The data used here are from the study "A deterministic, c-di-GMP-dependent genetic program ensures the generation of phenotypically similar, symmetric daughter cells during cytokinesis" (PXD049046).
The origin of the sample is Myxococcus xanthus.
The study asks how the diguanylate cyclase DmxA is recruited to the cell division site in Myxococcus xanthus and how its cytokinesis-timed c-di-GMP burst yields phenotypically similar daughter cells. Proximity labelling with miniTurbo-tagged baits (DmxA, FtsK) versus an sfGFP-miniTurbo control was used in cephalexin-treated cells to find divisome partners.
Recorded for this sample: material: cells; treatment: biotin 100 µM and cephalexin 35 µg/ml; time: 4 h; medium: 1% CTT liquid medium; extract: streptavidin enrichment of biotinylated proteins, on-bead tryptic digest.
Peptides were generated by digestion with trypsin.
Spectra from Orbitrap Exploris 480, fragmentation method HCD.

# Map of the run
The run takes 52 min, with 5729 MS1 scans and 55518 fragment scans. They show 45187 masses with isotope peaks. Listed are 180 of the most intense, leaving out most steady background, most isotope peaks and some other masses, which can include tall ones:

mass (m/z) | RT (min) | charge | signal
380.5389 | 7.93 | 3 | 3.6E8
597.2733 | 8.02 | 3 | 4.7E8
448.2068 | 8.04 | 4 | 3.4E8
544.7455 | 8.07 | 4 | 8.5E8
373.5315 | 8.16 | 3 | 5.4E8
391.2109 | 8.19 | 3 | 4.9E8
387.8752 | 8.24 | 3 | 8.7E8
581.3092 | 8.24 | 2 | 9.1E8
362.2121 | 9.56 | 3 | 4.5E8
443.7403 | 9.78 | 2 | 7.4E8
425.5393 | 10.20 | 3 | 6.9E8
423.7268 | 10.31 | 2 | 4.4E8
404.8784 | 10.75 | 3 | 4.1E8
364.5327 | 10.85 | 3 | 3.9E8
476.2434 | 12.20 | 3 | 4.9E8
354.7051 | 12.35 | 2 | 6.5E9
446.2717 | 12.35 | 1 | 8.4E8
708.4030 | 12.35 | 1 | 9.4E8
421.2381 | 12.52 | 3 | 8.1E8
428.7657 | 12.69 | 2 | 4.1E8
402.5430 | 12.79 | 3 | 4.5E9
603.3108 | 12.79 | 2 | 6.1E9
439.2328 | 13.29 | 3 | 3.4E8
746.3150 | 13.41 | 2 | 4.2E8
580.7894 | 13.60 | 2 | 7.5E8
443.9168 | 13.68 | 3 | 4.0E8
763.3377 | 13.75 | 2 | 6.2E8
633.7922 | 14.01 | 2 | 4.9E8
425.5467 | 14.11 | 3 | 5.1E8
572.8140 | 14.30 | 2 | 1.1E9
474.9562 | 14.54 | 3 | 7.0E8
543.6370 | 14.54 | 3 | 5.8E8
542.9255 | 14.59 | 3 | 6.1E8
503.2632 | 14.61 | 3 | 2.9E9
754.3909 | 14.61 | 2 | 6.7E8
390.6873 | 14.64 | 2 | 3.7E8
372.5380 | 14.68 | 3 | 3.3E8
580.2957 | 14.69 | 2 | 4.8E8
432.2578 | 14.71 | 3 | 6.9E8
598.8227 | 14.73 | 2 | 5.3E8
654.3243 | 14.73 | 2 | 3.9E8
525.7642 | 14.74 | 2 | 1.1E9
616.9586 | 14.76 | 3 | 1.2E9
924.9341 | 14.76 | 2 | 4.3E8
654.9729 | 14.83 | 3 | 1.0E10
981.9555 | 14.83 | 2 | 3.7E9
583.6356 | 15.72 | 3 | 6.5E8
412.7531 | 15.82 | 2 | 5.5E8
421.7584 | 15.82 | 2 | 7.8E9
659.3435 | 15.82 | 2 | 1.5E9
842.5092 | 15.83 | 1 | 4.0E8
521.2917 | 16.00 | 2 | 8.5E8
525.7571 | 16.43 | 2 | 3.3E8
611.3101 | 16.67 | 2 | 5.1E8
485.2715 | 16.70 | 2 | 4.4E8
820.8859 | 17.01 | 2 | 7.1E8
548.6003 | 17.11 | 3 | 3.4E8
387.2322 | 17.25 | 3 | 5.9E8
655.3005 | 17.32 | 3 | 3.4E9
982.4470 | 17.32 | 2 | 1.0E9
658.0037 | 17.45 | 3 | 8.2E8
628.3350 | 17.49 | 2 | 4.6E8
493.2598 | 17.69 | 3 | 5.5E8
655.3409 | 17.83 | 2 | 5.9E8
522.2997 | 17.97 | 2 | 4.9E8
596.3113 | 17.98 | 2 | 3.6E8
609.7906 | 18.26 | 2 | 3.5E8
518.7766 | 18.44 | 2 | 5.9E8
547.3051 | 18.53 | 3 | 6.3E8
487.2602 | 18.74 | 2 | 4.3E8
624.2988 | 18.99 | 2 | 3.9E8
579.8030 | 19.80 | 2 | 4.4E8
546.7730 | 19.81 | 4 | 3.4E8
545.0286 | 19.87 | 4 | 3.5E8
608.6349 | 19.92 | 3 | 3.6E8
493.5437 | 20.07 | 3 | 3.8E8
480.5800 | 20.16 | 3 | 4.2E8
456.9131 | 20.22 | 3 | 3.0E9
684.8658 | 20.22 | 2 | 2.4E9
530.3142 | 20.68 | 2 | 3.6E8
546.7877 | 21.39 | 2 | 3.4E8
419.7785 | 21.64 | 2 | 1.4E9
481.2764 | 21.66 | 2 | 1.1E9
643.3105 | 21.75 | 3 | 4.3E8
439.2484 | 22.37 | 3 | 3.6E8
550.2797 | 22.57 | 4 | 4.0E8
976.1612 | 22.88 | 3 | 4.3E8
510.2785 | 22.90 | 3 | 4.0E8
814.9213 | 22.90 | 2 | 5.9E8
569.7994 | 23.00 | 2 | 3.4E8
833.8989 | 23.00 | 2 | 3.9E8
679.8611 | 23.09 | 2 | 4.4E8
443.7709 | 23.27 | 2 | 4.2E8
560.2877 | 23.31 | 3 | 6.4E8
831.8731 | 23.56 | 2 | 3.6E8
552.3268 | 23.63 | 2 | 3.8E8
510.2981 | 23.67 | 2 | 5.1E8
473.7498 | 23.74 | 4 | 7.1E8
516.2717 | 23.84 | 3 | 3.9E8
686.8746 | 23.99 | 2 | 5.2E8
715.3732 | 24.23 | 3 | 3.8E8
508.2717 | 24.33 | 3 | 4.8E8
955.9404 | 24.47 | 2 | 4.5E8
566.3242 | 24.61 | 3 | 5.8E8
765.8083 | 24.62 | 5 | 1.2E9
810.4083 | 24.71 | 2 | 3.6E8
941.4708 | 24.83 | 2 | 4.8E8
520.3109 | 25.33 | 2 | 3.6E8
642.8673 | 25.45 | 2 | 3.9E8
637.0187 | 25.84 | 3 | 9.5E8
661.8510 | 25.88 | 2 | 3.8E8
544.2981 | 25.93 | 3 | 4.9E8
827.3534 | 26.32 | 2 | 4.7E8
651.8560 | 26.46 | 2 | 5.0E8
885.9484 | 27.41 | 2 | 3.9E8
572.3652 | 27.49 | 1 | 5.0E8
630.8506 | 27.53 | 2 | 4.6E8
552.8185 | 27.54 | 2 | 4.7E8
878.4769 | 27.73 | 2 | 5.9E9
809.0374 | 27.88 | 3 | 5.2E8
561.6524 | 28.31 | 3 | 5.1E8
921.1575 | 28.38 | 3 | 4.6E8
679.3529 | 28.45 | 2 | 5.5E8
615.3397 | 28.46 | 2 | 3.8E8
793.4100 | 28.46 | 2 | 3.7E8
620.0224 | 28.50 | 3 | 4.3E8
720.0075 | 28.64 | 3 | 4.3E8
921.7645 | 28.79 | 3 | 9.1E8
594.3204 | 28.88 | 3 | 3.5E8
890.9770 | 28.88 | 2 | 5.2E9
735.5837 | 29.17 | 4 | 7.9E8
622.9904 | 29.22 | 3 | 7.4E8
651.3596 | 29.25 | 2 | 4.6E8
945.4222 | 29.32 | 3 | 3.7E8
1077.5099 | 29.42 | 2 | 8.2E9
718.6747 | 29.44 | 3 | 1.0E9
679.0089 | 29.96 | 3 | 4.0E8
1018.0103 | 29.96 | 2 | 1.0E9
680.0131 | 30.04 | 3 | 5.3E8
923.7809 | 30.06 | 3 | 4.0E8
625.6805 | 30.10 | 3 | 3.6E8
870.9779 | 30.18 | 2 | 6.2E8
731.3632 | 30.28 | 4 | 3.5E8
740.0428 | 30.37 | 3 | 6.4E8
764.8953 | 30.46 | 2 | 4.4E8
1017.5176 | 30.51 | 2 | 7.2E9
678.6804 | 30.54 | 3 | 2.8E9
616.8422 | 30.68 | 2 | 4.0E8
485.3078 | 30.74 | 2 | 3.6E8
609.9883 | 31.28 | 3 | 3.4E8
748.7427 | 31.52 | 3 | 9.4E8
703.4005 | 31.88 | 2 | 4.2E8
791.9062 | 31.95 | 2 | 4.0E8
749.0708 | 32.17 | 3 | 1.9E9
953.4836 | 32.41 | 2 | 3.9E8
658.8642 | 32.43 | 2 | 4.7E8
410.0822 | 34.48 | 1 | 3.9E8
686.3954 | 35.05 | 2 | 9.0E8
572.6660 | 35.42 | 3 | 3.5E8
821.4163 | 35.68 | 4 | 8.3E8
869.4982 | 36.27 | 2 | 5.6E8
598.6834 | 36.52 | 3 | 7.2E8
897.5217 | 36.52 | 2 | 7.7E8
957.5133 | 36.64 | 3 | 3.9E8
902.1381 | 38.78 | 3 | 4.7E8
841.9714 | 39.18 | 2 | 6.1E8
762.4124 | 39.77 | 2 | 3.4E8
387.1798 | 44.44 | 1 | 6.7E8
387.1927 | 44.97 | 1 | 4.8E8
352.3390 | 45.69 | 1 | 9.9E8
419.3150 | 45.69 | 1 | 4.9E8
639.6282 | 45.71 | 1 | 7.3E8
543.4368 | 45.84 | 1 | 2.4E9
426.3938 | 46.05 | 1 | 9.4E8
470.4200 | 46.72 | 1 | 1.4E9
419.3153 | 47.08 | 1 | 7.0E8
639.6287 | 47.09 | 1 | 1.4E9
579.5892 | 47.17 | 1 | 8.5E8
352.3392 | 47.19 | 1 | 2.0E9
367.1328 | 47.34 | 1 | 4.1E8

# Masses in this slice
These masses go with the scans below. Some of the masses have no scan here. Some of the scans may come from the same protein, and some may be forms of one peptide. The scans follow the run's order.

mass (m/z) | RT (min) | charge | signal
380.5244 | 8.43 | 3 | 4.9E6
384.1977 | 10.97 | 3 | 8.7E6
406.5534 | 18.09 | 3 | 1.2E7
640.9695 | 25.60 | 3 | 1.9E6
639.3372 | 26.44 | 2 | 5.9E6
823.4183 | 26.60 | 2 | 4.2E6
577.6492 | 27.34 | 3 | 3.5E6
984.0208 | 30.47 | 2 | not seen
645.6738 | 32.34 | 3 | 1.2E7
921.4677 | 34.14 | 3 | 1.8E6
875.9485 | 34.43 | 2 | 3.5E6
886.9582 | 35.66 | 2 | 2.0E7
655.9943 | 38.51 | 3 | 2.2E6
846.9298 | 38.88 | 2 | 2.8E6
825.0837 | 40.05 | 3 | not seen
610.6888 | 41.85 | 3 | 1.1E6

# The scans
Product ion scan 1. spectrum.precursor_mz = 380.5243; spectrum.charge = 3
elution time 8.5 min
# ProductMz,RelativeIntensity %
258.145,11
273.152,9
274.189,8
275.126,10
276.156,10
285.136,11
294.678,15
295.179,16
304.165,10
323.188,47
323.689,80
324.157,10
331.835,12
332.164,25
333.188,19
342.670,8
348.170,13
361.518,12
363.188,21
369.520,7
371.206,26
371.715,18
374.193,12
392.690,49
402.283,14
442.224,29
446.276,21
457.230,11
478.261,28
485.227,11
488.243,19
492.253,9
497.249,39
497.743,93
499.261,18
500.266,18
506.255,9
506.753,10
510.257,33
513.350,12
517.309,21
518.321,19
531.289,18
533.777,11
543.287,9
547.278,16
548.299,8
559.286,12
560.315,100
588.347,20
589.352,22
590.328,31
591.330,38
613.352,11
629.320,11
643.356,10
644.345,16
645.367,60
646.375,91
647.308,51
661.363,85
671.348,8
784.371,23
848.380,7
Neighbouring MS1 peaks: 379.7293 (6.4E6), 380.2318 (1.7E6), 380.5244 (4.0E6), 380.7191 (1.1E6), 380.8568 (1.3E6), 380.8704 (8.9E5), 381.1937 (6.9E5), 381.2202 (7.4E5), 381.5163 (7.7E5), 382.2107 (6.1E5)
Match: GAQVHHFSEK
Match confidence: high
Also possible: n/a
Assignments: 258.145 [y(2)-H2O] | 276.156 [y(2)] | 324.157 [y(5)^2+] | 361.518 [y(9)^3+] | 363.188 [y(3)] | 374.193 [VHH internal] | 392.690 [y(6)^2+] | 442.224 [y(7)^2+] | 492.253 [y(4)-H2O] | 497.249 [y(8)-H2O^2+] | 497.743 [y(8)-NH3^2+] | 506.255 [y(8)^2+] | 506.753 [y(8)^2+ isotope] | 510.257 [y(4)] | 647.308 [y(5)] | 784.371 [y(6)]
Looks chimeric with: LGADKVR (2+), giving 274.189 [y(2)] | 402.283 [y(3)] | 517.309 [y(4)] | 588.347 [y(5)] | 645.367 [y(6)]

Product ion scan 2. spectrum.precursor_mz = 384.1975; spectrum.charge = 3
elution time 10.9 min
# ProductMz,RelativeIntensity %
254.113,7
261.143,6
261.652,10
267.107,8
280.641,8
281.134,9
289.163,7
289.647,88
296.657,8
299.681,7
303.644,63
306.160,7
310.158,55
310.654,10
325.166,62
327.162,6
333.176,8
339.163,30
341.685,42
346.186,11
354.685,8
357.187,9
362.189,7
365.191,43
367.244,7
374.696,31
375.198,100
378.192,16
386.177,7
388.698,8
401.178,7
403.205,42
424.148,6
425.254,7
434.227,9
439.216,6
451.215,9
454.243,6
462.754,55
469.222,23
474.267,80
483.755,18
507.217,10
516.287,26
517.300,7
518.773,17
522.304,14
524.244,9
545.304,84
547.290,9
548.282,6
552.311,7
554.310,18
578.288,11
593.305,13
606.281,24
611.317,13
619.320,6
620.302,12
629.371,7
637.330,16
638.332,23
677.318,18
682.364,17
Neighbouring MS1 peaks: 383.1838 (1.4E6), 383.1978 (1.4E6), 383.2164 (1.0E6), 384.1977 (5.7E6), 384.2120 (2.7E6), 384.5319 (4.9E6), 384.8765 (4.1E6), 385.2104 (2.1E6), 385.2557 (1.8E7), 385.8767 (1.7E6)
Match: GGK(bio)HAVEAR
Match confidence: fairly high
Also possible: n/a
Assignments: 303.644 [b(4)^2+] | 339.163 [b(5)^2+] | 341.685 [y(6)^2+] | 346.186 [y(7)^3+] | 357.187 [y(3)-H2O] | 365.191 [y(8)^3+] | 375.198 [y(3)] | 378.192 [p-H2O^3+] | 388.698 [b(6)^2+] | 451.215 [b(3)-H2O] | 469.222 [b(3)] | 474.267 [y(4)] | 518.773 [y(7)^2+] | 545.304 [y(5)] | 578.288 [a(4)] | 606.281 [b(4)] | 620.302 [GK(bio)HA internal] | 677.318 [b(5)] | 682.364 [y(6)]

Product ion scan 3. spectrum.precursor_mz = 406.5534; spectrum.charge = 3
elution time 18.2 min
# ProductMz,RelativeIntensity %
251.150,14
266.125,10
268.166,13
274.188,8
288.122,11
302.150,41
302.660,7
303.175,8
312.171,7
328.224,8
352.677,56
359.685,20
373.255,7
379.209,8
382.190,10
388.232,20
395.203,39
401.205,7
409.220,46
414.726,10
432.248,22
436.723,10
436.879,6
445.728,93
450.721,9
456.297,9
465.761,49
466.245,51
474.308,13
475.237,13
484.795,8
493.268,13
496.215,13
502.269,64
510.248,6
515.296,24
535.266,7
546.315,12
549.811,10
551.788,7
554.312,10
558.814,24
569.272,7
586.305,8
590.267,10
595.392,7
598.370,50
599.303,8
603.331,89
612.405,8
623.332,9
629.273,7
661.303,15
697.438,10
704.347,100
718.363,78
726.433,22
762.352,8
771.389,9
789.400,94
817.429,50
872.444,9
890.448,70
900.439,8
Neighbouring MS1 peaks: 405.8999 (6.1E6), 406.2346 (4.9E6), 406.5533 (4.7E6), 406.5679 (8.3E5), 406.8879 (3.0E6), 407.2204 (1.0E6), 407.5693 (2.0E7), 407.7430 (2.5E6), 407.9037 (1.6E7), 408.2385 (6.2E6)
Match: GMVLITHYQR
Match confidence: high
Also possible: n/a
Assignments: 302.150 [y(4)^2+] | 303.175 [y(2)] | 328.224 [LIT internal] | 352.677 [y(5)^2+] | 409.220 [y(6)^2+] | 465.761 [y(7)^2+] | 466.245 [y(3)] | 515.296 [y(8)^2+] | 704.347 [y(5)] | 817.429 [y(6)]

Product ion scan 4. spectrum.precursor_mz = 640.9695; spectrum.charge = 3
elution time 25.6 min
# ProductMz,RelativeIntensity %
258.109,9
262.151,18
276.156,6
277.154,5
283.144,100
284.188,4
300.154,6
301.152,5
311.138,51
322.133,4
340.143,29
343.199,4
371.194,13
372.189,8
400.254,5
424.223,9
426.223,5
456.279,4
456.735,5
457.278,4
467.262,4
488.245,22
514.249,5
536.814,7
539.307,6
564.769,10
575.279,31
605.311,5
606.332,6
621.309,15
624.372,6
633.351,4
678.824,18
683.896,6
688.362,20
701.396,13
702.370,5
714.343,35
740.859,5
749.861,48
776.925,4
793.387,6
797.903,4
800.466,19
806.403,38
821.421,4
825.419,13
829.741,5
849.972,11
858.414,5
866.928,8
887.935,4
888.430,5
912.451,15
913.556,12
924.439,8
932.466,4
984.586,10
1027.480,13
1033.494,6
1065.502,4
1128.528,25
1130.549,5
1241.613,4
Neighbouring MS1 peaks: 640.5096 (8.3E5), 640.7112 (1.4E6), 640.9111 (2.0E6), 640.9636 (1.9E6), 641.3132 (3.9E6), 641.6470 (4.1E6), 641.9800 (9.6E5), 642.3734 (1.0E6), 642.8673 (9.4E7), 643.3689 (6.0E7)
Match: GMFSGAHSLTETYLNHR
Match confidence: fairly high
Also possible: n/a
Assignments: 426.223 [y(3)] | 539.307 [y(4)] | 702.370 [y(5)] | 740.859 [y(13)-H2O^2+] | 749.861 [y(13)^2+] | 793.387 [y(14)^2+] | 858.414 [y(15)-NH3^2+] | 866.928 [y(15)^2+] | 932.466 [y(7)] | 1033.494 [y(8)]

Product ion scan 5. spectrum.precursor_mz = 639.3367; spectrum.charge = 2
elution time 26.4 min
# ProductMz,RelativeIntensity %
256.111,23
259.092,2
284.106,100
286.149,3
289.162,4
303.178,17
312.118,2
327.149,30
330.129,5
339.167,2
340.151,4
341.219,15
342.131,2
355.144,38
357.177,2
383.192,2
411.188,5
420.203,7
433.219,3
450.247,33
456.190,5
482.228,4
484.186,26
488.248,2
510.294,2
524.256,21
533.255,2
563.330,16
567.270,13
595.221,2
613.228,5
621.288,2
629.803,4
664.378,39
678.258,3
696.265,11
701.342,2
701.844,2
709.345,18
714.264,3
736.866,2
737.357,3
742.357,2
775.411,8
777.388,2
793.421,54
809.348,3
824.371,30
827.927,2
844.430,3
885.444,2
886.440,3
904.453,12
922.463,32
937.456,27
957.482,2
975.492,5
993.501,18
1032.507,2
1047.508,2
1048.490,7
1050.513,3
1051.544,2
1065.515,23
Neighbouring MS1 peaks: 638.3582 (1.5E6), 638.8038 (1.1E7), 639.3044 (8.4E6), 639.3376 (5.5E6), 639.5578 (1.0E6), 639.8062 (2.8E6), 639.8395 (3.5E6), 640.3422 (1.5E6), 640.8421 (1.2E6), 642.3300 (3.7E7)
Match: LVQLDAAFMNR
Match confidence: high
Also possible: n/a
Assignments: 289.162 [y(2)] | 341.219 [b(3)] | 357.177 [QLD internal] | 420.203 [y(3)] | 524.256 [y(9)-H2O^2+] | 567.270 [y(4)] | 709.345 [y(6)] | 824.371 [y(7)] | 937.456 [y(8)] | 1047.508 [y(9)-H2O] | 1048.490 [y(9)-NH3] | 1065.515 [y(9)]

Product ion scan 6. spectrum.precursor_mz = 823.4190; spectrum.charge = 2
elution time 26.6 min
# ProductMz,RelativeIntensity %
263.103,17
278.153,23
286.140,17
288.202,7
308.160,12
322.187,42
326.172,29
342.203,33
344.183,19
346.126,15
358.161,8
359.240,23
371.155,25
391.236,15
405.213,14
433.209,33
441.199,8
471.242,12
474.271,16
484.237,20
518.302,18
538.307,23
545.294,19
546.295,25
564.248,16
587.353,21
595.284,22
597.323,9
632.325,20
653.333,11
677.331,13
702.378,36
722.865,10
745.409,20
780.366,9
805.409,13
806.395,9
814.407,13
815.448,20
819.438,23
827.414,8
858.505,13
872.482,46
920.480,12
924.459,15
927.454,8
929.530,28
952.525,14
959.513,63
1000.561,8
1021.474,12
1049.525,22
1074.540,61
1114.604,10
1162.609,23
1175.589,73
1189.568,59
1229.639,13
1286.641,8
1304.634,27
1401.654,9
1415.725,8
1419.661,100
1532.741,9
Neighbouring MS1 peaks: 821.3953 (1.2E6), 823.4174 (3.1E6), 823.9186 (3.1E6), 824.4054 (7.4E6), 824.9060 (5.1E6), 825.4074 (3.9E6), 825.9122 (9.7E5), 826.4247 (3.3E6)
Match: ILDETDSGLDIDALR
Match confidence: high
Also possible: n/a
Assignments: 286.140 [GLD internal] | 288.202 [y(2)] | 342.203 [b(3)] | 346.126 [DET internal] | 358.161 [LDE internal] | 359.240 [y(3)] | 471.242 [b(4)] | 474.271 [y(4)] | 587.353 [y(5)] | 702.378 [y(6)] | 814.407 [p-H2O^2+] | 872.482 [y(8)] | 959.513 [y(9)] | 1074.540 [y(10)] | 1175.589 [y(11)] | 1304.634 [y(12)] | 1401.654 [y(13)-H2O] | 1419.661 [y(13)] | 1532.741 [y(14)]

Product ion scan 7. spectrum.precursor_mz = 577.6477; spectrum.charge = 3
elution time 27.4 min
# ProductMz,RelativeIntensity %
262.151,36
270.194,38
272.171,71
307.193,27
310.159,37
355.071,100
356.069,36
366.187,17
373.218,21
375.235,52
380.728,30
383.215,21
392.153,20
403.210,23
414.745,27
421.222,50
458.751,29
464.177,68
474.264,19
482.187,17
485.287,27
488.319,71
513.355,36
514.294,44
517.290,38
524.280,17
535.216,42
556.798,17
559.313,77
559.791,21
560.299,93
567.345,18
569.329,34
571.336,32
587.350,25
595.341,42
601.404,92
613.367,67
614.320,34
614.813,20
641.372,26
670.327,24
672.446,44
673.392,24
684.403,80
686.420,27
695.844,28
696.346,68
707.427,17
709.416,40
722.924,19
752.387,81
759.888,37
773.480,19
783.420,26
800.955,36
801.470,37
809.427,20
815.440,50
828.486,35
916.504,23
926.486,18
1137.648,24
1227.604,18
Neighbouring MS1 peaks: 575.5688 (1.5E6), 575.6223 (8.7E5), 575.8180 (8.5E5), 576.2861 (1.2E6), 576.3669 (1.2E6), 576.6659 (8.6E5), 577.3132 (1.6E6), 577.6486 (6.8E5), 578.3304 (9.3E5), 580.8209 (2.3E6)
Match: KRNEIFQMAVLEPR
Match confidence: fairly high
Also possible: n/a
Assignments: 272.171 [y(2)] | 307.193 [y(5)^2+] | 458.751 [b(7)^2+] | 514.294 [y(4)] | 524.280 [b(8)^2+] | 559.791 [b(9)^2+] | 613.367 [y(5)] | 641.372 [b(5)] | 684.403 [y(6)] | 815.440 [y(7)] | 916.504 [b(7)] | 926.486 [y(8)-NH3]

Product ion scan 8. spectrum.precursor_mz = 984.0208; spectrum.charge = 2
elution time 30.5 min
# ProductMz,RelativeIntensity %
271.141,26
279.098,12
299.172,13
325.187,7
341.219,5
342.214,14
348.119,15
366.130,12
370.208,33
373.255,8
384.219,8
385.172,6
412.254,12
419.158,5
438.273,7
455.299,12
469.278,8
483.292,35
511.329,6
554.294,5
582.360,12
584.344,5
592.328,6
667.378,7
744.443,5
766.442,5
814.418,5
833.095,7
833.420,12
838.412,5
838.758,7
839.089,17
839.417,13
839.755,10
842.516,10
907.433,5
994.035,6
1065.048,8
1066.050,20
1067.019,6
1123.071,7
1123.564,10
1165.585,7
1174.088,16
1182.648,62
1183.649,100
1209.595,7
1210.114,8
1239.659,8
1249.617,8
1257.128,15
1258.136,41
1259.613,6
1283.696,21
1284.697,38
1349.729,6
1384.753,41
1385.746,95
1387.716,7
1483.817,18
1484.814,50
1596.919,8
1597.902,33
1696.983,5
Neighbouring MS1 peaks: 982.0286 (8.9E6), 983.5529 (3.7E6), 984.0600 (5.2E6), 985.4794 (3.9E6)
Match: AIGVHNATSGMIADVIQAAK
Match confidence: very low
Also possible: AIGVHNATSGMLADVIQAAK (very low)
Assignments, taking the likeliest candidate: 341.219 [b(4)] | 592.328 [b(6)] | 833.420 [b(9)-H2O]

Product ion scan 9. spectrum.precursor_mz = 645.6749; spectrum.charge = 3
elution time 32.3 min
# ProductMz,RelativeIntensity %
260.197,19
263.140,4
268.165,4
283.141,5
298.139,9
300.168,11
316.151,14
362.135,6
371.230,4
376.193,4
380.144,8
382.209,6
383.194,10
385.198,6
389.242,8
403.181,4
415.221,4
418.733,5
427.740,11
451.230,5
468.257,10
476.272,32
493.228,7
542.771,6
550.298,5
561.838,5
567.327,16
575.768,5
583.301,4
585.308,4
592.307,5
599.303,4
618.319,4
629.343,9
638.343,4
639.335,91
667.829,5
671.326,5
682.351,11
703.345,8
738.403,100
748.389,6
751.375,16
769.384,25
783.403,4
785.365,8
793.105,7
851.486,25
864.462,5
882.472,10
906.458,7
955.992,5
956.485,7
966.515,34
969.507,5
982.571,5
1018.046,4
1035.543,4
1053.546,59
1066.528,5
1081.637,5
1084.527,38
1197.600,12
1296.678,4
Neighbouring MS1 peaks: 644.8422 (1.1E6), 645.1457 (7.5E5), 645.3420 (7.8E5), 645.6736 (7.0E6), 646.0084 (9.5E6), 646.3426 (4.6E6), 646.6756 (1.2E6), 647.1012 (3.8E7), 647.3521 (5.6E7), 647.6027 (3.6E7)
Match: GKNPAVDSLSDIVYSELK
Match confidence: high
Also possible: n/a
Assignments: 260.197 [y(2)] | 263.140 [VY internal] | 268.165 [PAV internal] | 283.141 [b(3)-NH3] | 298.139 [DSL-H2O internal] | 300.168 [b(3)] | 316.151 [DSL internal] | 362.135 [YSE-H2O internal] | 371.230 [y(3)-H2O] | 376.193 [b(8)-H2O^2+] | 380.144 [YSE internal] | 382.209 [NPAV internal] | 383.194 [PAVD internal] | 385.198 [b(8)^2+] | 389.242 [y(3)] | 403.181 [DSLS internal] | 415.221 [VDSL internal] | 451.230 [b(5)-NH3] | 468.257 [b(5)] | 476.272 [y(4)] | 493.228 [YSEL internal] | 542.771 [b(11)^2+] | 550.298 [b(6)-NH3] | 567.327 [b(6)] | 599.303 [b(12)^2+] | 639.335 [y(5)] | 682.351 [b(7)] | 738.403 [y(6)] | 751.375 [b(8)-H2O] | 769.384 [b(8)] | 851.486 [y(7)] | 864.462 [b(9)-H2O] | 882.472 [b(9)] | 966.515 [y(8)] | 969.507 [b(10)] | 1035.543 [y(9)-H2O] | 1053.546 [y(9)] | 1066.528 [b(11)-H2O] | 1084.527 [b(11)] | 1197.600 [b(12)] | 1296.678 [b(13)]

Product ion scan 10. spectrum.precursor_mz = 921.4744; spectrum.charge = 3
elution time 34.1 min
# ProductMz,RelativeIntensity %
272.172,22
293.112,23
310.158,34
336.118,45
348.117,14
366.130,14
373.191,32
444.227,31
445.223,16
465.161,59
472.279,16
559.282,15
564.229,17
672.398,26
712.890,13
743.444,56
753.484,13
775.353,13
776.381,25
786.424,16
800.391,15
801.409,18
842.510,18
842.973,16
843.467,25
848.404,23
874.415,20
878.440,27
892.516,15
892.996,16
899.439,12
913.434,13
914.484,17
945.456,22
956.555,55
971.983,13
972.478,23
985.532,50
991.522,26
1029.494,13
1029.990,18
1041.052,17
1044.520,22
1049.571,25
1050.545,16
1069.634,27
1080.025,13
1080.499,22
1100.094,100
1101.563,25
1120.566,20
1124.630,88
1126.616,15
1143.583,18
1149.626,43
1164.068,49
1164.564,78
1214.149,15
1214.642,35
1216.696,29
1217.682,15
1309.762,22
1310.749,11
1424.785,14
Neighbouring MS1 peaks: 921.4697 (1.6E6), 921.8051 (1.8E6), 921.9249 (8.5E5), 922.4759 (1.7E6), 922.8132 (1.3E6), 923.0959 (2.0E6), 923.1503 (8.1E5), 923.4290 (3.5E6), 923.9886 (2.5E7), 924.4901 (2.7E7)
Match: DGYEVTQGEVLFDGKPLLELSPEAR
Match confidence: fairly high
Also possible: n/a
Assignments: 336.118 [b(3)] | 465.161 [b(4)] | 559.282 [y(5)] | 564.229 [b(5)] | 712.890 [y(13)^2+] | 786.424 [y(14)^2+] | 801.409 [y(7)] | 842.973 [y(15)^2+] | 892.516 [y(16)^2+] | 914.484 [y(8)] | 972.478 [b(18)-H2O^2+] | 985.532 [y(18)^2+] | 1041.052 [y(19)-NH3^2+] | 1049.571 [y(19)^2+] | 1100.094 [y(20)^2+] | 1124.630 [y(10)] | 1149.626 [y(21)^2+] | 1214.149 [y(22)^2+] | 1214.642 [y(22)^2+ isotope] | 1309.762 [y(12)] | 1424.785 [y(13)]

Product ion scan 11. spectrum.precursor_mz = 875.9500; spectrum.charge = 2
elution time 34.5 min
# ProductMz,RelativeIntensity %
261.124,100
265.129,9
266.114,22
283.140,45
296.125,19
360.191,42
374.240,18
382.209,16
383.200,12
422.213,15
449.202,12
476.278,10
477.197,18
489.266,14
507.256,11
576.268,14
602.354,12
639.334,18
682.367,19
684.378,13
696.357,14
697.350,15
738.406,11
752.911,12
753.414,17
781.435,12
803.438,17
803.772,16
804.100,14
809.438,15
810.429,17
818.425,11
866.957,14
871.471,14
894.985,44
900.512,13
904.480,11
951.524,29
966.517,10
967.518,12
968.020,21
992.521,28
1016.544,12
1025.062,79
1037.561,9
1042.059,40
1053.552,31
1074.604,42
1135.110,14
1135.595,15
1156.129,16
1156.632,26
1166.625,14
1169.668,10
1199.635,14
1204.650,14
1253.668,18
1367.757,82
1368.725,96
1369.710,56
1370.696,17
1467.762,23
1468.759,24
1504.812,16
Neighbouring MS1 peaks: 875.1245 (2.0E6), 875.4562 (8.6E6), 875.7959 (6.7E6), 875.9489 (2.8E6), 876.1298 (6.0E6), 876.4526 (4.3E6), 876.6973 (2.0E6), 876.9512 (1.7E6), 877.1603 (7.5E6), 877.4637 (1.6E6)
Match: NPAVDSLSDIVYSELK picked at isotope +1
Match confidence: high
Also possible: n/a
Assignments: 265.129 [b(3)-H2O] | 266.114 [b(3)-NH3] | 283.140 [b(3)] | 382.209 [b(4)] | 476.278 [y(4)] | 639.334 [y(5)] | 697.350 [b(7)] | 738.406 [y(6)] | 818.425 [y(15)^2+] | 966.517 [y(8)] | 967.518 [y(8) isotope] | 1053.552 [y(9)] | 1166.625 [y(10)] | 1253.668 [y(11)] | 1467.762 [y(13)] | 1468.759 [y(13) isotope]

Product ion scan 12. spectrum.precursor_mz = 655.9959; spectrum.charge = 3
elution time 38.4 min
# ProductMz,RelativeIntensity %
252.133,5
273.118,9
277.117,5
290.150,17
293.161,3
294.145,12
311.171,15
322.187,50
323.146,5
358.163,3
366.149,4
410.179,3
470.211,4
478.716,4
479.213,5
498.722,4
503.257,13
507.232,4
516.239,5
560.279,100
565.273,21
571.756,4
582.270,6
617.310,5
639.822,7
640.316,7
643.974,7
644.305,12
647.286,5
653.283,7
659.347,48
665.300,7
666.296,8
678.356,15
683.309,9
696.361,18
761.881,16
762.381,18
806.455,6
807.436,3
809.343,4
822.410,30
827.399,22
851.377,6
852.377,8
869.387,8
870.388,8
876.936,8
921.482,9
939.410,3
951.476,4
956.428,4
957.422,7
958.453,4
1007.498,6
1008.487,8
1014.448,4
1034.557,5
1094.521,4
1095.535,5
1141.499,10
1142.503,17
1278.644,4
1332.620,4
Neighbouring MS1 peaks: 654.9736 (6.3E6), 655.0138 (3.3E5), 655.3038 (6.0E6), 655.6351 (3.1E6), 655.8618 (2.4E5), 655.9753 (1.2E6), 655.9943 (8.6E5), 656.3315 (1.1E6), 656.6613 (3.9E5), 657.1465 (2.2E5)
Match: no peptide assigned
Part of the spectrum fits: NAHSATTWSGQYVGGAEAR (3+), giving 323.146 [b(3)] | 410.179 [b(4)] | 503.257 [y(5)] | 560.279 [y(6)] | 659.347 [y(7)] | 683.309 [b(7)] | 822.410 [y(8)] | 869.387 [b(8)] | 956.428 [b(9)] | 1094.521 [y(11)] | 1141.499 [b(11)]

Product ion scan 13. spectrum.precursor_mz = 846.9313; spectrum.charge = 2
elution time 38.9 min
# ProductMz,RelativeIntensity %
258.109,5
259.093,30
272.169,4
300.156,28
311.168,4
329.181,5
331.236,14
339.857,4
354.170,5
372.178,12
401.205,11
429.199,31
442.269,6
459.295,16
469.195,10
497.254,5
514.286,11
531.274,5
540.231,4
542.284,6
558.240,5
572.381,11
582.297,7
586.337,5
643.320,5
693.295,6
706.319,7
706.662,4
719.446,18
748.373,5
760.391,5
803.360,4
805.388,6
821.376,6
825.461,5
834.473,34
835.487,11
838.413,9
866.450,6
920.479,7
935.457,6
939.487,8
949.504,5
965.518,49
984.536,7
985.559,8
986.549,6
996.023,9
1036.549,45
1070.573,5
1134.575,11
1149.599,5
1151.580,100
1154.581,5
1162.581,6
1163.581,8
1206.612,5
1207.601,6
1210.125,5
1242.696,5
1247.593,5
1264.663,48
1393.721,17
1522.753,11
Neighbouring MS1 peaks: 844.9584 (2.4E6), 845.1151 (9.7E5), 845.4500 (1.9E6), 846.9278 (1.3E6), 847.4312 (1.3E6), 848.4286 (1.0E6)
Match: GLEELDAMDFLQLAK
Match confidence: high
Also possible: n/a
Assignments: 259.093 [EE internal] | 300.156 [b(3)] | 331.236 [y(3)] | 354.170 [LEE-H2O internal] | 372.178 [LEE internal] | 401.205 [a(4)] | 429.199 [b(4)] | 442.269 [y(4)-NH3] | 459.295 [y(4)] | 514.286 [a(5)] | 542.284 [b(5)] | 572.381 [y(5)] | 719.446 [y(6)] | 834.473 [y(7)] | 838.413 [p-NH3^2+] | 965.518 [y(8)] | 1036.549 [y(9)] | 1151.580 [y(10)] | 1264.663 [y(11)] | 1393.721 [y(12)] | 1522.753 [y(13)]

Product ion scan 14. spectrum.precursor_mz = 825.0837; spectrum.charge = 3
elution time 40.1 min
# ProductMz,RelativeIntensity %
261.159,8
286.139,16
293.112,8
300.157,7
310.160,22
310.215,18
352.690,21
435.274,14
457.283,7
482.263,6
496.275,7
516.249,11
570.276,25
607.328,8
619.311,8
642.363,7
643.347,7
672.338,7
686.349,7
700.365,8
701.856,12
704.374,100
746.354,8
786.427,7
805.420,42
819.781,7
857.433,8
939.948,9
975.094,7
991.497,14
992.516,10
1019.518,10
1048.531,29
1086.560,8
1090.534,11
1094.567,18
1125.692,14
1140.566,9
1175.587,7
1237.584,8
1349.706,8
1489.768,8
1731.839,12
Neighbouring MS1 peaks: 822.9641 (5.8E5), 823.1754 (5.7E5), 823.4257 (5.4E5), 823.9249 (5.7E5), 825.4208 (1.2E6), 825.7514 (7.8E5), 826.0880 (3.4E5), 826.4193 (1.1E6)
Match: DAVPVIFGQGSK(bio)GWTPGDLFR
Match confidence: fairly high
Also possible: n/a
Assignments: 261.159 [IF internal] | 286.139 [b(3)] | 310.215 [PVI internal] | 352.690 [y(6)^2+] | 435.274 [y(3)] | 457.283 [PVIF internal] | 482.263 [b(5)] | 516.249 [y(9)-NH3^2+] | 607.328 [y(5)] | 642.363 [PVIFGQ internal] | 686.349 [y(6)-H2O] | 701.856 [y(10)^2+] | 704.374 [y(6)] | 805.420 [y(7)] | 939.948 [y(15)^2+] | 991.497 [y(8)] | 1048.531 [y(9)] | 1094.567 [y(18)^2+] | 1731.839 [y(14)]

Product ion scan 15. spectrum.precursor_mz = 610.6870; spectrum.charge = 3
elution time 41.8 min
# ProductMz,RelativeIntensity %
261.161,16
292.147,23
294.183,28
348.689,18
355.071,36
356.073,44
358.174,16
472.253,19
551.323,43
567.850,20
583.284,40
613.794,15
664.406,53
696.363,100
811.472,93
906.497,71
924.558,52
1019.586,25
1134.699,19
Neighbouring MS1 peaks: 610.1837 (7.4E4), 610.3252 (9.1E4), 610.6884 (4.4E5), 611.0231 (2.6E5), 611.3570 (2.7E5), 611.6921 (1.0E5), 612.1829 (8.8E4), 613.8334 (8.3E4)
Match: KDNPQLPLLFITGVFK
Match confidence: high
Also possible: n/a
Assignments: 261.161 [LF internal] | 292.147 [b(5)^2+] | 294.183 [y(2)] | 348.689 [b(6)^2+] | 358.174 [b(3)] | 551.323 [y(5)] | 567.850 [y(10)^2+] | 583.284 [b(5)] | 664.406 [y(6)] | 696.363 [b(6)] | 811.472 [y(7)] | 906.497 [b(8)] | 924.558 [y(8)] | 1019.586 [b(9)] | 1134.699 [y(10)]

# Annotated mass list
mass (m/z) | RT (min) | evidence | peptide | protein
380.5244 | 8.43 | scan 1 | GAQVHHFSEK | DUF676 domain-containing protein (Q1D791)
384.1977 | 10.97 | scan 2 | GGK(bio)HAVEAR | Response regulator (Q1CXX8)
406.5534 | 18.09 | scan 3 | GMVLITHYQR | sufC
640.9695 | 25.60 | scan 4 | GMFSGAHSLTETYLNHR | DUF676 domain-containing protein (Q1D791)
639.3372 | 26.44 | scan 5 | LVQLDAAFMNR | sufC
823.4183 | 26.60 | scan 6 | ILDETDSGLDIDALR | sufC
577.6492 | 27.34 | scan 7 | KRNEIFQMAVLEPR | sufC
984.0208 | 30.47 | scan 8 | AIGVHNATSGMIADVIQAAK (only a guess) | DUF676 domain-containing protein (Q1D791), if the peptide is right
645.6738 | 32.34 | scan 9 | GKNPAVDSLSDIVYSELK | DUF676 domain-containing protein (Q1D791)
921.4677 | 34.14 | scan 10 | DGYEVTQGEVLFDGKPLLELSPEAR | sufC
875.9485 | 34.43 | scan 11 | NPAVDSLSDIVYSELK picked at isotope +1 | DUF676 domain-containing protein (Q1D791)
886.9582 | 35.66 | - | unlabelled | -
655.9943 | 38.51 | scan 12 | unlabelled | -
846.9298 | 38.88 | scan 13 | GLEELDAMDFLQLAK | sufC
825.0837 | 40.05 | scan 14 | DAVPVIFGQGSK(bio)GWTPGDLFR | DUF676 domain-containing protein (Q1D791)
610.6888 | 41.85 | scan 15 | KDNPQLPLLFITGVFK | Response regulator (Q1CXX8)

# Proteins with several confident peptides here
- Scans 1, 4, 9, 11 and 14: 5 peptides of DUF676 domain-containing protein (MXAN_3283, Q1D791). These scans cover residues 165-182, 254-274 and 279-305 of its 316 residues. Scan 8 may belong here too.
- Scans 2 and 15: 2 peptides of Response regulator (MXAN_6627, Q1CXX8). These scans cover residues 101-125 of its 470 residues.
- Scans 3, 5, 6, 7, 10 and 13: 6 peptides of Fe-S cluster assembly ATPase SufC (sufC, A0A7Y4IIG3). These scans cover residues 53-77, 113-127, 132-142, 154-167, 170-184 and 199-208 of its 260 residues.